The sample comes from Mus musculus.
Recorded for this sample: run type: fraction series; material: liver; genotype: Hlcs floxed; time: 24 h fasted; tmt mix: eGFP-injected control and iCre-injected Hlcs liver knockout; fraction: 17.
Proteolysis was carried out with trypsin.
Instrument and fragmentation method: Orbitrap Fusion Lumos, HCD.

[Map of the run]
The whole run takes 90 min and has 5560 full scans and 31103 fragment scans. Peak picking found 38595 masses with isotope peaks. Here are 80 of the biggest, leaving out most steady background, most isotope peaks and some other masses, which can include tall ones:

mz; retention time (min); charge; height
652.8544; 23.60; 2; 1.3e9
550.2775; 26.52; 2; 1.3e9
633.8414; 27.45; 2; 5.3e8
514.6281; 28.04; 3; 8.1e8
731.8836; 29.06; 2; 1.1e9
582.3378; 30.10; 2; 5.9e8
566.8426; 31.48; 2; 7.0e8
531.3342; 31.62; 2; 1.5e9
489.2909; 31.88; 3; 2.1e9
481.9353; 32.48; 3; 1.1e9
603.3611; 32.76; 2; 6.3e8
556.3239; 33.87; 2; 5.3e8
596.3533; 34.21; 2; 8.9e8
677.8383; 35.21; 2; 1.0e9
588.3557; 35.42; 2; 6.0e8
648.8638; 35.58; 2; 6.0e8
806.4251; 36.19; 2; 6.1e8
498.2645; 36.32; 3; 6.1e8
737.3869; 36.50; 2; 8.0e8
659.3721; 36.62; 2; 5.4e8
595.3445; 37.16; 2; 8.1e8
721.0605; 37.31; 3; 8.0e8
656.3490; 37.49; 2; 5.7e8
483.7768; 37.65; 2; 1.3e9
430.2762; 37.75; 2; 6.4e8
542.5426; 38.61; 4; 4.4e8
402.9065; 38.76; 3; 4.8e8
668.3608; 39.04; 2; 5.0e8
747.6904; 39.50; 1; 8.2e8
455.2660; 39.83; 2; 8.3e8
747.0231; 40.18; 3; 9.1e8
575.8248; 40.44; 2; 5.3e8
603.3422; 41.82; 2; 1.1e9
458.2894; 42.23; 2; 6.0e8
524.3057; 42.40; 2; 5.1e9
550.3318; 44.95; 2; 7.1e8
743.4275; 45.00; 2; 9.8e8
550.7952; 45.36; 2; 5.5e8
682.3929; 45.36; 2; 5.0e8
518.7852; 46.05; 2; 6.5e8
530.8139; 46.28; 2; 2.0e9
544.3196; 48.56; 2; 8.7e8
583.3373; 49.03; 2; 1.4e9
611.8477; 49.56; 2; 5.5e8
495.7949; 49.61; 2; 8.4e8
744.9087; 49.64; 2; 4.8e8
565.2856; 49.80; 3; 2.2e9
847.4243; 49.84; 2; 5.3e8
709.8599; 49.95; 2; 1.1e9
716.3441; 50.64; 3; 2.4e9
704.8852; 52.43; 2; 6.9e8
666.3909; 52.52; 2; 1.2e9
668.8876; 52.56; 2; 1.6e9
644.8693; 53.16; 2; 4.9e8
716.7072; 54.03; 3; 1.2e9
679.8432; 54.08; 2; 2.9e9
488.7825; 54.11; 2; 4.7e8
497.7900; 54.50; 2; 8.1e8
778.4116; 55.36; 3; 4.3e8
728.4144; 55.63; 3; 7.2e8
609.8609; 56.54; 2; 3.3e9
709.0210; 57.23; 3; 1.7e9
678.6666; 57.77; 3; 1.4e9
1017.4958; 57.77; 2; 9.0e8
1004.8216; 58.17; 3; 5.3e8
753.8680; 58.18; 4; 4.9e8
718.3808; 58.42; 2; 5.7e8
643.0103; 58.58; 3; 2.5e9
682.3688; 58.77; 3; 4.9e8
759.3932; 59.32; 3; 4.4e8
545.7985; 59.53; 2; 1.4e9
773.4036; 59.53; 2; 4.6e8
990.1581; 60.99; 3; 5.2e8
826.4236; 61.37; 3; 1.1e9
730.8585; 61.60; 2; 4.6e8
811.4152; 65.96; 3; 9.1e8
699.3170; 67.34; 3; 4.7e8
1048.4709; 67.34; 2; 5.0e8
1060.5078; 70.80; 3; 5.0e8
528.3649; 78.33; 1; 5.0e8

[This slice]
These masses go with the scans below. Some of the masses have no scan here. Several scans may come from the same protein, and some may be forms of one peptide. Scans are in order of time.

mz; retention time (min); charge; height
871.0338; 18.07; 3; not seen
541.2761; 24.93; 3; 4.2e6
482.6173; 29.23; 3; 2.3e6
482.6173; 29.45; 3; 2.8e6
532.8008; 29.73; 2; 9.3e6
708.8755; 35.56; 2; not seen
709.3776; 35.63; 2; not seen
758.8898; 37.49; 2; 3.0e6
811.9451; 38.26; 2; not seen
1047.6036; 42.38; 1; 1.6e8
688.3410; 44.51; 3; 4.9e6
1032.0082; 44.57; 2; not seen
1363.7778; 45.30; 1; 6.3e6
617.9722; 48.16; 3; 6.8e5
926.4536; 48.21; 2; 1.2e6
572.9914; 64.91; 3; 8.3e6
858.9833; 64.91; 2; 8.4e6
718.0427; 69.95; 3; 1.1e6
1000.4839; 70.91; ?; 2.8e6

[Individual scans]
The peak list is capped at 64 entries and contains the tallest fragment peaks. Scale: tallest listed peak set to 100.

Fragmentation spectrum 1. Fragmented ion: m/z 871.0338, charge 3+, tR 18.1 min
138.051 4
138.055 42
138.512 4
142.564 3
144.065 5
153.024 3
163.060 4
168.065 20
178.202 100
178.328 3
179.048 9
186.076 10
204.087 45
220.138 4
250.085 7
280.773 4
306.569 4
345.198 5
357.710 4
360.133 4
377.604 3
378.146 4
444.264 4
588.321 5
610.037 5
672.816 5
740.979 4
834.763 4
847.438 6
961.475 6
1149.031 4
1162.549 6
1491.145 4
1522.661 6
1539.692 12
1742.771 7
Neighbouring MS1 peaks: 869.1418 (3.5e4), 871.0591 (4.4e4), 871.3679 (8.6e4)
Leading candidate: no peptide assigned

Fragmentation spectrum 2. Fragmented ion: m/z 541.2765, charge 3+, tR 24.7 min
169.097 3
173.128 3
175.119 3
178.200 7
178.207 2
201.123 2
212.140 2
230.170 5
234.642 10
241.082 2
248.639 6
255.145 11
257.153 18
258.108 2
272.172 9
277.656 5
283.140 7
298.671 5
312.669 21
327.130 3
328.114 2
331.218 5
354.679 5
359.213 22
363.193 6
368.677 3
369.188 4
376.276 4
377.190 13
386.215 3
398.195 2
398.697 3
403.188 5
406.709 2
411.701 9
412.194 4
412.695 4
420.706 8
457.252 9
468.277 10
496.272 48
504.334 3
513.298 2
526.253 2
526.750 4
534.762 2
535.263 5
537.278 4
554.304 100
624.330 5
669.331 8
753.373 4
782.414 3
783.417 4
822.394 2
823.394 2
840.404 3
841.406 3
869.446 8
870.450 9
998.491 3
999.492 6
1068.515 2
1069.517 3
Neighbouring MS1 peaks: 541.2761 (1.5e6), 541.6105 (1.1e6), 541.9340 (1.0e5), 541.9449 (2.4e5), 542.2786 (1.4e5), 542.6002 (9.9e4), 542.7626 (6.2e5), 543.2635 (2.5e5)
Leading candidate: (+229.16)-EHQESLDPANPR
Estimated probability: 99%
Source protein: Cytochrome P450 2C44 (Cyp2c23, E9Q5K4)
Peaks accounted for: 175.119: y(1), 272.172: y(2), 386.215: y(3), 457.252: y(4), 554.304: y(5), 277.656: y(5)^2, 669.331: y(6), 782.414: y(7), 869.446: y(8), 998.491: y(9), 359.213: b(1), 496.272: b(2), 248.639: b(2)^2, 624.330: b(3), 312.669: b(3)^2, 753.373: b(4), 377.190: b(4)^2, 840.404: b(5), 420.706: b(5)^2, 1068.515: b(7), 534.762: b(7)^2, 255.145: y(2)-NH3, 369.188: y(3)-NH3, 537.278: y(5)-NH3, 368.677: b(4)-NH3^2, 822.394: b(5)-H2O, 411.701: b(5)-H2O^2, 412.194: b(5)-NH3^2, 526.253: b(7)-NH3^2, 331.218: a(1), 468.277: a(2), 169.097: internal PA, 173.128: internal SL-CO, 201.123: internal SL, 258.108: internal QE, 283.140: internal PAN, 230.170: intact tag

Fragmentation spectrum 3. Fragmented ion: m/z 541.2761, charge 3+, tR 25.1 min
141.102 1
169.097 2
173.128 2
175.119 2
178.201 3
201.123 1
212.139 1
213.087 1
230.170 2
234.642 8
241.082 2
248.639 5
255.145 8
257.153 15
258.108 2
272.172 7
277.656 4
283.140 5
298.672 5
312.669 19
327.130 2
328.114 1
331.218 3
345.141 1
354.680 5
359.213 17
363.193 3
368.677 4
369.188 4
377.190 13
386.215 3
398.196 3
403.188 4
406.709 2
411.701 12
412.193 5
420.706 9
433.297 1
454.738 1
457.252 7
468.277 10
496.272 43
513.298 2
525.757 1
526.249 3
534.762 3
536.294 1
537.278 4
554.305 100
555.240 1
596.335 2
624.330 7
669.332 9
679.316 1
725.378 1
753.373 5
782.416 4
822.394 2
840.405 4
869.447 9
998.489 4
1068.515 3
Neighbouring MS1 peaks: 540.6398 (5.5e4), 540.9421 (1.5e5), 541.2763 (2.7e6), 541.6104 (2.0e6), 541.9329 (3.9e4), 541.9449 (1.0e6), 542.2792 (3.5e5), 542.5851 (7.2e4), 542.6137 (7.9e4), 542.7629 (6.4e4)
The same precursor as scan 2 and at about the same time. Shared peaks include that scan's y(3), y(4), y(5), y(5)^2, y(6), y(7), y(8) and y(9).
Leading candidate: (+229.16)-EHQESLDPANPR
Estimated probability: 99%
Source protein: Cytochrome P450 2C44 (Cyp2c23, E9Q5K4)
Peaks accounted for: 175.119: y(1), 272.172: y(2), 386.215: y(3), 457.252: y(4), 554.305: y(5), 277.656: y(5)^2, 669.332: y(6), 782.416: y(7), 869.447: y(8), 998.489: y(9), 359.213: b(1), 496.272: b(2), 248.639: b(2)^2, 624.330: b(3), 312.669: b(3)^2, 753.373: b(4), 377.190: b(4)^2, 840.405: b(5), 420.706: b(5)^2, 1068.515: b(7), 534.762: b(7)^2, 255.145: y(2)-NH3, 369.188: y(3)-NH3, 537.278: y(5)-NH3, 368.677: b(4)-NH3^2, 822.394: b(5)-H2O, 411.701: b(5)-H2O^2, 412.193: b(5)-NH3^2, 525.757: b(7)-H2O^2, 526.249: b(7)-NH3^2, 331.218: a(1), 468.277: a(2), 596.335: a(3), 725.378: a(4), 141.102: internal PA-CO, 169.097: internal PA, 173.128: internal SL-CO, 201.123: internal SL, 213.087: internal DP, 258.108: internal QE, 283.140: internal PAN, 327.130: internal QES-H2O, 345.141: internal QES, 230.170: intact tag

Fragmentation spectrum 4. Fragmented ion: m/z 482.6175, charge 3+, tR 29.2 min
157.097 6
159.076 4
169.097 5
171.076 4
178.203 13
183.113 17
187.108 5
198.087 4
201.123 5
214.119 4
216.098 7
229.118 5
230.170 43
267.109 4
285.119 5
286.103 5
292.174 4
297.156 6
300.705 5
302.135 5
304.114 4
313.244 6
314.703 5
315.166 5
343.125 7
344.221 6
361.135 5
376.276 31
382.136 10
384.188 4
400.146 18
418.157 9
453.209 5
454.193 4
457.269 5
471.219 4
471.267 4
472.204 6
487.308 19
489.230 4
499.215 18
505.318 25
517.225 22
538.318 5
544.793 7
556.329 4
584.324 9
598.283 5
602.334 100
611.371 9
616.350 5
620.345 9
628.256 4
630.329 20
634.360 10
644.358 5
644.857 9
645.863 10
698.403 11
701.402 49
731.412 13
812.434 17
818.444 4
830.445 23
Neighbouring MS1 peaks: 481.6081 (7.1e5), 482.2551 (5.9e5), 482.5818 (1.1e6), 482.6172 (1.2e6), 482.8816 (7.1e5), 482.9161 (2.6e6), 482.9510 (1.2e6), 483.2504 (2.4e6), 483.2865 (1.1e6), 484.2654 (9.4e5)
Leading candidate: (+229.16)-RIESPEEK(+229.16)
Estimated probability: 99%
Source protein: Coagulation factor V (F5, O88783)
Peaks accounted for: 376.276: y(1), 505.318: y(2), 634.360: y(3), 731.412: y(4), 818.444: y(5), 314.703: b(3)^2, 471.267: b(6)^2, 487.308: y(2)-H2O, 616.350: y(3)-H2O, 611.371: b(3)-NH3, 698.403: b(4)-NH3, 230.170: intact tag

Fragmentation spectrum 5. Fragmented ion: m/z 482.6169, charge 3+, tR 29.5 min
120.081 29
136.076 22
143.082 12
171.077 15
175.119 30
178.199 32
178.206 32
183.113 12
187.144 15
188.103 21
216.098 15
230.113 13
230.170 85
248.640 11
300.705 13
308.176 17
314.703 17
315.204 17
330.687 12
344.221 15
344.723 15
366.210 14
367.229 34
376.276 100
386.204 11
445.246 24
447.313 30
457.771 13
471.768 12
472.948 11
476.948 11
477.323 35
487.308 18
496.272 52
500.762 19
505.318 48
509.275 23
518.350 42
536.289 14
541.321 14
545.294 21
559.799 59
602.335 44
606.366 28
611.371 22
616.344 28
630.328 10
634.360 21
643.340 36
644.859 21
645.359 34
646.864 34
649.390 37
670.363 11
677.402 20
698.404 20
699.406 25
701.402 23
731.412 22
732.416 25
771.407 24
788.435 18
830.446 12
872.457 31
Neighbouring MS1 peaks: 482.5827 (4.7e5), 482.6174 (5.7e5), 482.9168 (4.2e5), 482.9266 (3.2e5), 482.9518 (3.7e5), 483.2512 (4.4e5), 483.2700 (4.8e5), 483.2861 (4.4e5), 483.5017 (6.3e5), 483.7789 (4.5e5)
Same precursor as scan 4 and at about the same time. Recurring here: that scan's b(3)^2, y(1), y(2), y(3) and y(4).
Leading candidate: (+229.16)-RIESPEEK(+229.16)
Estimated probability: 98%
Source protein: Coagulation factor V (F5, O88783)
Peaks accounted for: 376.276: y(1), 505.318: y(2), 634.360: y(3), 731.412: y(4), 366.210: y(4)^2, 314.703: b(3)^2, 487.308: y(2)-H2O, 616.344: y(3)-H2O, 611.371: b(3)-NH3, 698.404: b(4)-NH3, 230.170: intact tag

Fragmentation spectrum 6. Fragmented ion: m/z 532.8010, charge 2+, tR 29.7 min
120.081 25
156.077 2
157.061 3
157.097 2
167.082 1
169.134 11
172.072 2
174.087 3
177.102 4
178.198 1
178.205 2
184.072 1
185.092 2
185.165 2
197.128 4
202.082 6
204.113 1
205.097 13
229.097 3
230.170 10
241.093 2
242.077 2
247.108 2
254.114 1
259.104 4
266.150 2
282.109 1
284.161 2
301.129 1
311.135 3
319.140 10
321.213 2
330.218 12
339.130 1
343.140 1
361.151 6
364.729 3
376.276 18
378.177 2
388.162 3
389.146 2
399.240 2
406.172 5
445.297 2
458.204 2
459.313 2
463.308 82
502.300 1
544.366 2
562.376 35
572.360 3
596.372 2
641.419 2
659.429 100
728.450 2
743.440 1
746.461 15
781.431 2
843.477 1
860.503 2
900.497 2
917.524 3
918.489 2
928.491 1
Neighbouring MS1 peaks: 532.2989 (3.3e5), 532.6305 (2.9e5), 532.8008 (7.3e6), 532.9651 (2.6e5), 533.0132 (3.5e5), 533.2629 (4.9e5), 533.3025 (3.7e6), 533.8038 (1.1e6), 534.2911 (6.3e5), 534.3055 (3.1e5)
Leading candidate: FGNSPVSK(+229.16)
Estimated probability: 99%
Source protein: Apolipoprotein B-100 (Apob, E9Q414)
Peaks accounted for: 376.276: y(1), 463.308: y(2), 562.376: y(3), 659.429: y(4), 330.218: y(4)^2, 746.461: y(5), 860.503: y(6), 917.524: y(7), 205.097: b(2), 319.140: b(3), 406.172: b(4), 445.297: y(2)-H2O, 544.366: y(3)-H2O, 641.419: y(4)-H2O, 321.213: y(4)-H2O^2, 728.450: y(5)-H2O, 364.729: y(5)-H2O^2, 843.477: y(6)-NH3, 900.497: y(7)-NH3, 301.129: b(3)-H2O, 388.162: b(4)-H2O, 389.146: b(4)-NH3, 177.102: a(2), 378.177: a(4), 157.097: internal SP-CO, 167.082: internal SP-H2O, 169.134: internal PV-CO, 172.072: internal GN, 174.087: internal NS-CO, 184.072: internal NS-H2O, 185.092: internal SP, 197.128: internal PV, 202.082: internal NS, 241.093: internal GNS-H2O, 259.104: internal GNS, 266.150: internal SPV-H2O, 284.161: internal SPV, 120.081: imm F, 230.170: intact tag

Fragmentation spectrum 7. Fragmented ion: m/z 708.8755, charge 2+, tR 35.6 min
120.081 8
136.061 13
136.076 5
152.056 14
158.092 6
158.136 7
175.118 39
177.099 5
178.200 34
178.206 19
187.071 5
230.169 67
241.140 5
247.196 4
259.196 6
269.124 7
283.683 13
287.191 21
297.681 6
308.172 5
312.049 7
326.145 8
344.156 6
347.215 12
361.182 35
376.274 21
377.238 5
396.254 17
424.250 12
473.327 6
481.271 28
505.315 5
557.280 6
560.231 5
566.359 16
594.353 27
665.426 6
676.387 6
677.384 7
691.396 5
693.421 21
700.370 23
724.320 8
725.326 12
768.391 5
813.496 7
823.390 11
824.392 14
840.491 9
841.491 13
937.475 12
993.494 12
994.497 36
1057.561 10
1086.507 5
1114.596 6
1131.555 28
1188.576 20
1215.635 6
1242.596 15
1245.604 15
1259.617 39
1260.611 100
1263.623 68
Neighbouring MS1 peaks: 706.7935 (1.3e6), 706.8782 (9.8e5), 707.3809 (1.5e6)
Leading candidate: (+229.16)-GHGIVFSEGER
Estimated probability: 99%
Source protein: Cytochrome P450 2C44 (Cyp2c23, E9Q5K4)
Peaks accounted for: 175.118: y(1), 361.182: y(3), 724.320: y(6), 823.390: y(7), 993.494: y(9), 287.191: b(1), 424.250: b(2), 481.271: b(3), 594.353: b(4), 693.421: b(5), 347.215: b(5)^2, 840.491: b(6), 158.092: y(1)-NH3, 344.156: y(3)-NH3, 560.231: y(5)-NH3, 259.196: a(1), 396.254: a(2), 566.359: a(4), 665.426: a(5), 308.172: internal HGI, 120.081: imm F, 230.169: intact tag

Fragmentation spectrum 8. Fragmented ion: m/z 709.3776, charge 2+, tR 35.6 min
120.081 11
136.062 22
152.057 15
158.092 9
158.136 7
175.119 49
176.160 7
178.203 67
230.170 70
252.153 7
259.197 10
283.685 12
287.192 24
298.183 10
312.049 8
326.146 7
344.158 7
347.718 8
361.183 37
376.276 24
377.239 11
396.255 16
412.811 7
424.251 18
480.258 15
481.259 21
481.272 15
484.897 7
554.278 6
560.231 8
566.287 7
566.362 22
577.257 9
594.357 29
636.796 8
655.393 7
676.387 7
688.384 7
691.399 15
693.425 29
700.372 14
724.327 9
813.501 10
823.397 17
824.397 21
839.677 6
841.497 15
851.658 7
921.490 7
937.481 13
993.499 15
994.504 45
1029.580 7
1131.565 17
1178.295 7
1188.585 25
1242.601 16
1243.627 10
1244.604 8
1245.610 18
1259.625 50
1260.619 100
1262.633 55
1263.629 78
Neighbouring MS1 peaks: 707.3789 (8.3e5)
Leading candidate: (+229.16)-GHGIVFSEGER via the M+1 peak
Estimated probability: 99%
Source protein: Cytochrome P450 2C44 (Cyp2c23, E9Q5K4)
Peaks accounted for: 175.119: y(1), 361.183: y(3), 577.257: y(5), 724.327: y(6), 823.397: y(7), 993.499: y(9), 287.192: b(1), 424.251: b(2), 481.272: b(3), 594.357: b(4), 693.425: b(5), 158.092: y(1)-NH3, 344.158: y(3)-NH3, 560.231: y(5)-NH3, 259.197: a(1), 396.255: a(2), 566.362: a(4), 120.081: imm F, 230.170: intact tag, 824.397: y(7) 13C, 994.504: y(9) 13C

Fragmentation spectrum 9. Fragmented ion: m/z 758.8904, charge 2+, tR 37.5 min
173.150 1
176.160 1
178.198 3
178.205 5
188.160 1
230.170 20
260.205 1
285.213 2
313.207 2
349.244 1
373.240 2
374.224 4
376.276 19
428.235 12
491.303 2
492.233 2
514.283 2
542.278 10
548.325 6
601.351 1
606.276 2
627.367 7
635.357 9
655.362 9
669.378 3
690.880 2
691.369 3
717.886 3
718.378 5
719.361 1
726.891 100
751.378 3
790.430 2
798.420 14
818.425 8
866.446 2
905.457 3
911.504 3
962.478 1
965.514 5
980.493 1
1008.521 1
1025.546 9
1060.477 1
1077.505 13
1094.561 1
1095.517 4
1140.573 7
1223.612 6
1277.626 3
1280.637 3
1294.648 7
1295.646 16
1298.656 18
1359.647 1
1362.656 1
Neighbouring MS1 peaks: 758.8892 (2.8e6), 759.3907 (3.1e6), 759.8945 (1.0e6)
Leading candidate: (+229.16)-M(+15.99)DNIYSGDK(+229.16)
Estimated probability: 99%
Source protein: Apolipoprotein B-100 (Apob, E9Q414)
Peaks accounted for: 376.276: y(1), 491.303: y(2), 548.325: y(3), 635.357: y(4), 798.420: y(5), 911.504: y(6), 1025.546: y(7), 1140.573: y(8), 492.233: b(2), 606.276: b(3), 719.361: b(4), 1008.521: y(7)-NH3, 428.235: b(2)-CH4SO, 542.278: b(3)-CH4SO, 655.362: b(4)-CH4SO, 818.425: b(5)-CH4SO, 905.457: b(6)-CH4SO, 962.478: b(7)-CH4SO, 1077.505: b(8)-CH4SO, 691.369: a(4), 726.891: precursor-CH4SO^2, 230.170: intact tag

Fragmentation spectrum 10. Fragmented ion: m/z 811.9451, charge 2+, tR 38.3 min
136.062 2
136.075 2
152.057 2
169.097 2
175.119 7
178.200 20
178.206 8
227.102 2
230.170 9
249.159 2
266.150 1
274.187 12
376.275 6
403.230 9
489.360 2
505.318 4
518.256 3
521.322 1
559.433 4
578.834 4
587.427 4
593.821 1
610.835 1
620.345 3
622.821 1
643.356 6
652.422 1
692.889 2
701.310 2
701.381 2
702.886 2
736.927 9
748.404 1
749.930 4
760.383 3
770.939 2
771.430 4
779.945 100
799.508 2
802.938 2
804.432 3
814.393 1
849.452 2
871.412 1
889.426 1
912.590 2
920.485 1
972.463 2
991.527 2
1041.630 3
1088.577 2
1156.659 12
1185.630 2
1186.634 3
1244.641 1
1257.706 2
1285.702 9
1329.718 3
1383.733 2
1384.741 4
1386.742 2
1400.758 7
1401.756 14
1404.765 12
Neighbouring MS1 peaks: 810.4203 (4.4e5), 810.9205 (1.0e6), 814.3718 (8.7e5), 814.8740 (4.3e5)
Leading candidate: (+229.16)-K(+229.16)M(+15.99)ELEDEVR
Estimated probability: 90%
Source protein: Apolipoprotein B-100 (Apob, E9Q414)
Peaks accounted for: 175.119: y(1), 274.187: y(2), 403.230: y(3), 518.256: y(4), 760.383: y(6), 889.426: y(7), 587.427: b(1), 610.835: b(6)^2, 871.412: y(7)-H2O, 972.463: y(8)-CH4SO, 799.508: b(3)-CH4SO, 912.590: b(4)-CH4SO, 1041.630: b(5)-CH4SO, 1156.659: b(6)-CH4SO, 1285.702: b(7)-CH4SO, 559.433: a(1), 779.945: precursor-CH4SO^2, 802.938: precursor-H2O^2, 230.170: intact tag

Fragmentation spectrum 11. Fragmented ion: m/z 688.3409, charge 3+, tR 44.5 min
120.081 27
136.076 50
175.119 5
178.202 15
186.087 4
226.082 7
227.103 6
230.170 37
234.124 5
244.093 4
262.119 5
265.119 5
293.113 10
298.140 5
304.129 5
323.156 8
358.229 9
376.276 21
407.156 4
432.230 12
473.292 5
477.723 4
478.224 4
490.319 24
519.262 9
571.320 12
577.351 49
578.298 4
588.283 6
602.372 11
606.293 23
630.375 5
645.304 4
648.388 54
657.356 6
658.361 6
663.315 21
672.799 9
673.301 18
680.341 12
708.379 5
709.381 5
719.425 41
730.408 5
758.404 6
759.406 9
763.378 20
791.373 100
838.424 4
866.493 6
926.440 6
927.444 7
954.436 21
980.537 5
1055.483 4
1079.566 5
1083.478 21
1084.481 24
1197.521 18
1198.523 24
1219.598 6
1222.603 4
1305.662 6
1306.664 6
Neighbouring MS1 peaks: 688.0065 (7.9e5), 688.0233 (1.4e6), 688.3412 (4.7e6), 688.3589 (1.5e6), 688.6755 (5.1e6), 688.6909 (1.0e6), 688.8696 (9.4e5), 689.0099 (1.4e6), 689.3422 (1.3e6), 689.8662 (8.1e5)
Leading candidate: (+229.16)-SDSSGQYENFAASNK(+229.16)
Estimated probability: 99%
Source protein: Apolipoprotein B-100 (Apob, E9Q414)
Peaks accounted for: 376.276: y(1), 490.319: y(2), 577.351: y(3), 648.388: y(4), 719.425: y(5), 866.493: y(6), 980.537: y(7), 432.230: b(2), 519.262: b(3), 606.293: b(4), 663.315: b(5), 791.373: b(6), 954.436: b(7), 1083.478: b(8), 1197.521: b(9), 473.292: y(2)-NH3, 630.375: y(4)-H2O, 588.283: b(4)-H2O, 645.304: b(5)-H2O, 578.298: a(4), 763.378: a(6), 926.440: a(7), 1055.483: a(8), 186.087: internal GQ, 226.082: internal EN-H2O, 234.124: internal NF-CO, 244.093: internal EN, 262.119: internal NF, 265.119: internal YE-CO, 293.113: internal YE, 407.156: internal YEN, 120.081: imm F, 136.076: imm Y, 230.170: intact tag, 927.444: a(7) 13C, 1084.481: b(8) 13C, 1198.523: b(9) 13C

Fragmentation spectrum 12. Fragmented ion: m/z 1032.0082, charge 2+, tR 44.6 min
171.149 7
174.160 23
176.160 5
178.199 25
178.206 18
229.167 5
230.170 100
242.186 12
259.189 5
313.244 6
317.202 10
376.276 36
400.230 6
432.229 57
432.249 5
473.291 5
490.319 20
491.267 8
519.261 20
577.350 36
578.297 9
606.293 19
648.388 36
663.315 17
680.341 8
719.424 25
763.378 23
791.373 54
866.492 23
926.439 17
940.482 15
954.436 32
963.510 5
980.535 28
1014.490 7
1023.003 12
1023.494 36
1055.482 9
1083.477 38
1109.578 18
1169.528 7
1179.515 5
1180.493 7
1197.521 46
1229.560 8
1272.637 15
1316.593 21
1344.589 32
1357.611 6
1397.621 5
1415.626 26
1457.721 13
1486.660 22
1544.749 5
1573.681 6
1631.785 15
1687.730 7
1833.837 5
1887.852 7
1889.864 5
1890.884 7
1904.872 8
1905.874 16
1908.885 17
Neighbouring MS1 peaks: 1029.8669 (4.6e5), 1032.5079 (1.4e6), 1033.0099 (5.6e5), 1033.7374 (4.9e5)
Same neutral mass as scan 11, in a different charge state and at about the same time. The peaks in common include that scan's b(9), y(1), y(2), y(3), y(4), y(5), y(6) and y(7).
Leading candidate: (+229.16)-SDSSGQYENFAASNK(+229.16)
Estimated probability: 99%
Source protein: Apolipoprotein B-100 (Apob, E9Q414)
Peaks accounted for: 376.276: y(1), 490.319: y(2), 577.350: y(3), 648.388: y(4), 719.424: y(5), 866.492: y(6), 980.535: y(7), 1109.578: y(8), 1272.637: y(9), 1457.721: y(11), 1544.749: y(12), 1631.785: y(13), 317.202: b(1), 432.229: b(2), 519.261: b(3), 606.293: b(4), 663.315: b(5), 791.373: b(6), 954.436: b(7), 1083.477: b(8), 1197.521: b(9), 1344.589: b(10), 1415.626: b(11), 1486.660: b(12), 1573.681: b(13), 1687.730: b(14), 473.291: y(2)-NH3, 963.510: y(7)-NH3, 1179.515: b(9)-H2O, 1180.493: b(9)-NH3, 1397.621: b(11)-H2O, 491.267: a(3), 578.297: a(4), 763.378: a(6), 926.439: a(7), 1055.482: a(8), 1169.528: a(9), 1316.593: a(10), 1023.003: precursor-H2O^2, 1023.494: precursor-NH3^2, 230.170: intact tag

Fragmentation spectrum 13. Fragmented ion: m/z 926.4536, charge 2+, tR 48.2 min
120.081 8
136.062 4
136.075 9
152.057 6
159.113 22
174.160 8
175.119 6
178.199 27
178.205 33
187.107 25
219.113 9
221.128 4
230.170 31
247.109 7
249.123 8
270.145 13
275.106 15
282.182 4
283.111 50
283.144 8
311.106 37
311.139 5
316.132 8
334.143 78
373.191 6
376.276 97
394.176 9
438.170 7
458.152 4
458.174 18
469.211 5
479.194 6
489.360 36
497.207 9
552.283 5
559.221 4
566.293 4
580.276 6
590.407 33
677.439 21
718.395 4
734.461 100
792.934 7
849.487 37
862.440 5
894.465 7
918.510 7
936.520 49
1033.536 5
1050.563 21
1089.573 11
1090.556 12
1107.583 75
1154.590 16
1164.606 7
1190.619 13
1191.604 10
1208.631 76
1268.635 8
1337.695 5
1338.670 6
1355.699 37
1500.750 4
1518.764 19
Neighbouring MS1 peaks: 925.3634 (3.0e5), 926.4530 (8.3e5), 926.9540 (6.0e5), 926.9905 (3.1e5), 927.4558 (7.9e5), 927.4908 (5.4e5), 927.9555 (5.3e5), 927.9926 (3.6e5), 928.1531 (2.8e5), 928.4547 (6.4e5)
Leading candidate: SVM(+15.99)YFTGNSDGSTIK(+229.16)
Estimated probability: 99%
Source protein: Coagulation factor V (F5, O88783)
Peaks accounted for: 376.276: y(1), 489.360: y(2), 590.407: y(3), 677.439: y(4), 734.461: y(5), 849.487: y(6), 936.520: y(7), 1050.563: y(8), 1107.583: y(9), 1208.631: y(10), 1355.699: y(11), 1518.764: y(12), 187.107: b(2), 334.143: b(3), 497.207: b(4), 918.510: y(7)-H2O, 1033.536: y(8)-NH3, 1089.573: y(9)-H2O, 1090.556: y(9)-NH3, 1190.619: y(10)-H2O, 1191.604: y(10)-NH3, 1337.695: y(11)-H2O, 1338.670: y(11)-NH3, 1500.750: y(12)-H2O, 270.145: b(3)-CH4SO, 316.132: b(3)-H2O, 479.194: b(4)-H2O, 580.276: b(5)-CH4SO, 159.113: a(2), 469.211: a(4), 221.128: internal FT-CO, 247.109: internal VM(+15.99), 249.123: internal FT, 283.111: internal M(+15.99)Y-CO, 283.144: internal YF-CO, 311.106: internal M(+15.99)Y, 311.139: internal YF, 458.174: internal M(+15.99)YF, 559.221: internal M(+15.99)YFT, 120.081: imm F, 136.075: imm Y, 230.170: intact tag

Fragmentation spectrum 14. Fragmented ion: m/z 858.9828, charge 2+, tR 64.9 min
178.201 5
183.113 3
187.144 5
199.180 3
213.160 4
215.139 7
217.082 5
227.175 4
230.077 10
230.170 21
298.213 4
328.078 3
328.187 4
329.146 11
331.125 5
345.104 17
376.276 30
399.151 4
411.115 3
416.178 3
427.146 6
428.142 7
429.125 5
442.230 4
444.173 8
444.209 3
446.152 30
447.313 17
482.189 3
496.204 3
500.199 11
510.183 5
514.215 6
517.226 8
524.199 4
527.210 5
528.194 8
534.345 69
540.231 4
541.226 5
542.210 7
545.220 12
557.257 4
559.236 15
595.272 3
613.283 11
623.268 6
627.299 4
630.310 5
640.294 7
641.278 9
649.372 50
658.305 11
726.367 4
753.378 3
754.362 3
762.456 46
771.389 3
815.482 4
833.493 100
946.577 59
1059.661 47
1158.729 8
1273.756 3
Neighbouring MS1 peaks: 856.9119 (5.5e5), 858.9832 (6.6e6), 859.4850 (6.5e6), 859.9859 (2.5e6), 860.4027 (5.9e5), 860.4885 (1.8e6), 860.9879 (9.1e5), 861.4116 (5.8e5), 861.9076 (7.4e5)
Leading candidate: ITDNDVLIAIDSAK(+229.16)
Estimated probability: 99%
Source protein: Apolipoprotein B-100 (Apob, E9Q414)
Peaks accounted for: 376.276: y(1), 447.313: y(2), 534.345: y(3), 649.372: y(4), 762.456: y(5), 833.493: y(6), 946.577: y(7), 1059.661: y(8), 1158.729: y(9), 1273.756: y(10), 215.139: b(2), 444.209: b(4), 559.236: b(5), 658.305: b(6), 771.389: b(7), 815.482: y(6)-H2O, 541.226: b(5)-H2O, 542.210: b(5)-NH3, 640.294: b(6)-H2O, 641.278: b(6)-NH3, 753.378: b(7)-H2O, 754.362: b(7)-NH3, 187.144: a(2), 630.310: a(6), 199.180: internal LI-CO, 213.160: internal VL, 217.082: internal TD, 227.175: internal LI, 230.077: internal DN, 298.213: internal LIA, 328.187: internal DVL, 329.146: internal NDV, 331.125: internal TDN, 345.104: internal DND, 442.230: internal NDVL, 444.173: internal DNDV, 446.152: internal TDND, 230.170: intact tag

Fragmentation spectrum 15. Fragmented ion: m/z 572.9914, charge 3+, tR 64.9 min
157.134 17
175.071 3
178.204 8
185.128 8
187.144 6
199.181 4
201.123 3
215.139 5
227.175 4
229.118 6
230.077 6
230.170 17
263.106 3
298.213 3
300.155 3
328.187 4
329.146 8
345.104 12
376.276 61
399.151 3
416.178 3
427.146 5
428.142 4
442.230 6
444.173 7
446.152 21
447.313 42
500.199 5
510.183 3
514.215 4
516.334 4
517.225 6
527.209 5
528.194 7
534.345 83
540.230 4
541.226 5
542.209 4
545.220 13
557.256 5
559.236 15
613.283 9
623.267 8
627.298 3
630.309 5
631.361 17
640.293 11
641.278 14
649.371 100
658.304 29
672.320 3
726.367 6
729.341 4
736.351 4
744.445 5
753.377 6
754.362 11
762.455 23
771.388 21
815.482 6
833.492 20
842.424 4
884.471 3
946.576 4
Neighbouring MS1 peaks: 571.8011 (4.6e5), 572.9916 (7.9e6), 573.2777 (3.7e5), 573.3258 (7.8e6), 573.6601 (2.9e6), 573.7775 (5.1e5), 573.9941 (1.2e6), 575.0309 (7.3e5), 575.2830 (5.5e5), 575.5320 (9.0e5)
Same neutral mass as scan 14, in a different charge state and at about the same time. Shared peaks include scan 14's b(7), y(1), y(2), y(3), y(4), y(5), y(6) and y(7).
Leading candidate: ITDNDVLIAIDSAK(+229.16)
Estimated probability: 99%
Source protein: Apolipoprotein B-100 (Apob, E9Q414)
Peaks accounted for: 376.276: y(1), 447.313: y(2), 534.345: y(3), 649.371: y(4), 762.455: y(5), 833.492: y(6), 946.576: y(7), 215.139: b(2), 559.236: b(5), 658.304: b(6), 771.388: b(7), 884.471: b(8), 516.334: y(3)-H2O, 631.361: y(4)-H2O, 744.445: y(5)-H2O, 815.482: y(6)-H2O, 541.226: b(5)-H2O, 542.209: b(5)-NH3, 640.293: b(6)-H2O, 641.278: b(6)-NH3, 753.377: b(7)-H2O, 754.362: b(7)-NH3, 187.144: a(2), 630.309: a(6), 157.134: internal IA-CO, 185.128: internal IA, 199.181: internal LI-CO, 201.123: internal ID-CO, 227.175: internal LI, 229.118: internal ID, 230.077: internal DN, 298.213: internal LIA, 300.155: internal AID, 328.187: internal DVL, 329.146: internal NDV, 345.104: internal DND, 442.230: internal NDVL, 444.173: internal DNDV, 446.152: internal TDND, 230.170: intact tag

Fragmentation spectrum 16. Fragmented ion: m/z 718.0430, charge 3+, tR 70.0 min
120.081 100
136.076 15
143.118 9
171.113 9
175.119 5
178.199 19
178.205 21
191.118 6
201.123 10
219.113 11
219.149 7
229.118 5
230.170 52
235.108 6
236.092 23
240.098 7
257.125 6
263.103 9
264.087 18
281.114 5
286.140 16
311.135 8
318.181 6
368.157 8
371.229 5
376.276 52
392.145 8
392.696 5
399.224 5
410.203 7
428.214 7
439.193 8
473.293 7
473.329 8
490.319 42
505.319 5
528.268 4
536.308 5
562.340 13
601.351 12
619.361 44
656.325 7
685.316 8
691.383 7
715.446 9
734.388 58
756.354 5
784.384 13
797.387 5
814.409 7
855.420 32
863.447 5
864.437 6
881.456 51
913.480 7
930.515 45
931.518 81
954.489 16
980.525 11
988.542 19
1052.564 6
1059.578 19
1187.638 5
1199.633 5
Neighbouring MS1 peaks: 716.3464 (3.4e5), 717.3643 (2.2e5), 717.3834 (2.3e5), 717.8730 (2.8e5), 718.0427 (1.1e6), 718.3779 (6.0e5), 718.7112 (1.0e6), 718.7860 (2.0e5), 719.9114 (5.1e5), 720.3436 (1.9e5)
Leading candidate: VADIEQQAVFAVFDENK(+229.16)
Estimated probability: 99%
Source protein: Coagulation factor V (F5, O88783)
Peaks accounted for: 376.276: y(1), 490.319: y(2), 619.361: y(3), 734.388: y(4), 881.456: y(5), 980.525: y(6), 171.113: b(2), 286.140: b(3), 399.224: b(4), 528.268: b(5), 656.325: b(6), 784.384: b(7), 855.420: b(8), 954.489: b(9), 473.293: y(2)-NH3, 601.351: y(3)-H2O, 863.447: y(5)-H2O, 864.437: y(5)-NH3, 143.118: a(2), 371.229: a(4), 191.118: internal FA-CO, 201.123: internal DI-CO, 219.113: internal FA, 229.118: internal DI, 235.108: internal FD-CO, 257.125: internal QQ, 263.103: internal FD, 318.181: internal AVF, 392.145: internal FDE, 120.081: imm F, 230.170: intact tag

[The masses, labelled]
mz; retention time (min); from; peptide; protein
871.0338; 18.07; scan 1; unknown; -
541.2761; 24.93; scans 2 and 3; (+229.16)-EHQESLDPANPR; Cyp2c23
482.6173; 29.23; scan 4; (+229.16)-RIESPEEK(+229.16); F5
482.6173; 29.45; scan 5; (+229.16)-RIESPEEK(+229.16); F5
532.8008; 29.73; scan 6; FGNSPVSK(+229.16); Apob
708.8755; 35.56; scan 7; (+229.16)-GHGIVFSEGER; Cyp2c23
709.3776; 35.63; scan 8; (+229.16)-GHGIVFSEGER via the M+1 peak; Cyp2c23
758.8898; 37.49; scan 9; (+229.16)-M(+15.99)DNIYSGDK(+229.16); Apob
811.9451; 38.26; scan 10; (+229.16)-K(+229.16)M(+15.99)ELEDEVR; Apob
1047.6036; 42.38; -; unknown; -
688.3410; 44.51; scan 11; (+229.16)-SDSSGQYENFAASNK(+229.16); Apob
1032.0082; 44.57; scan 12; (+229.16)-SDSSGQYENFAASNK(+229.16); Apob
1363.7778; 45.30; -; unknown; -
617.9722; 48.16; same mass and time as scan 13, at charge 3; SVM(+15.99)YFTGNSDGSTIK(+229.16); F5
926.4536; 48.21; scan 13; SVM(+15.99)YFTGNSDGSTIK(+229.16); F5
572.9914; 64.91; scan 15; ITDNDVLIAIDSAK(+229.16); Apob
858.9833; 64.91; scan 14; ITDNDVLIAIDSAK(+229.16); Apob
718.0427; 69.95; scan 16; VADIEQQAVFAVFDENK(+229.16); F5
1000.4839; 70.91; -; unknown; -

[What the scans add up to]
- Scans 2, 3, 7 and 8: 2 peptides of Cytochrome P450 2C44 (Cyp2c23, E9Q5K4). These scans cover residues 113-123 and 254-265 of its 494 residues.
- Scans 4, 5, 13 and 16: 3 peptides of Coagulation factor V (F5, O88783). These scans cover residues 537-553, 1752-1759 and 1973-1987 of its 2183 residues.
- Scans 6, 9, 10, 11, 12, 14 and 15: 5 peptides of Apolipoprotein B-100 (Apob, E9Q414). These scans cover residues 533-541, 1443-1450, 1572-1586, 1770-1778 and 2150-2163 of its 4505 residues.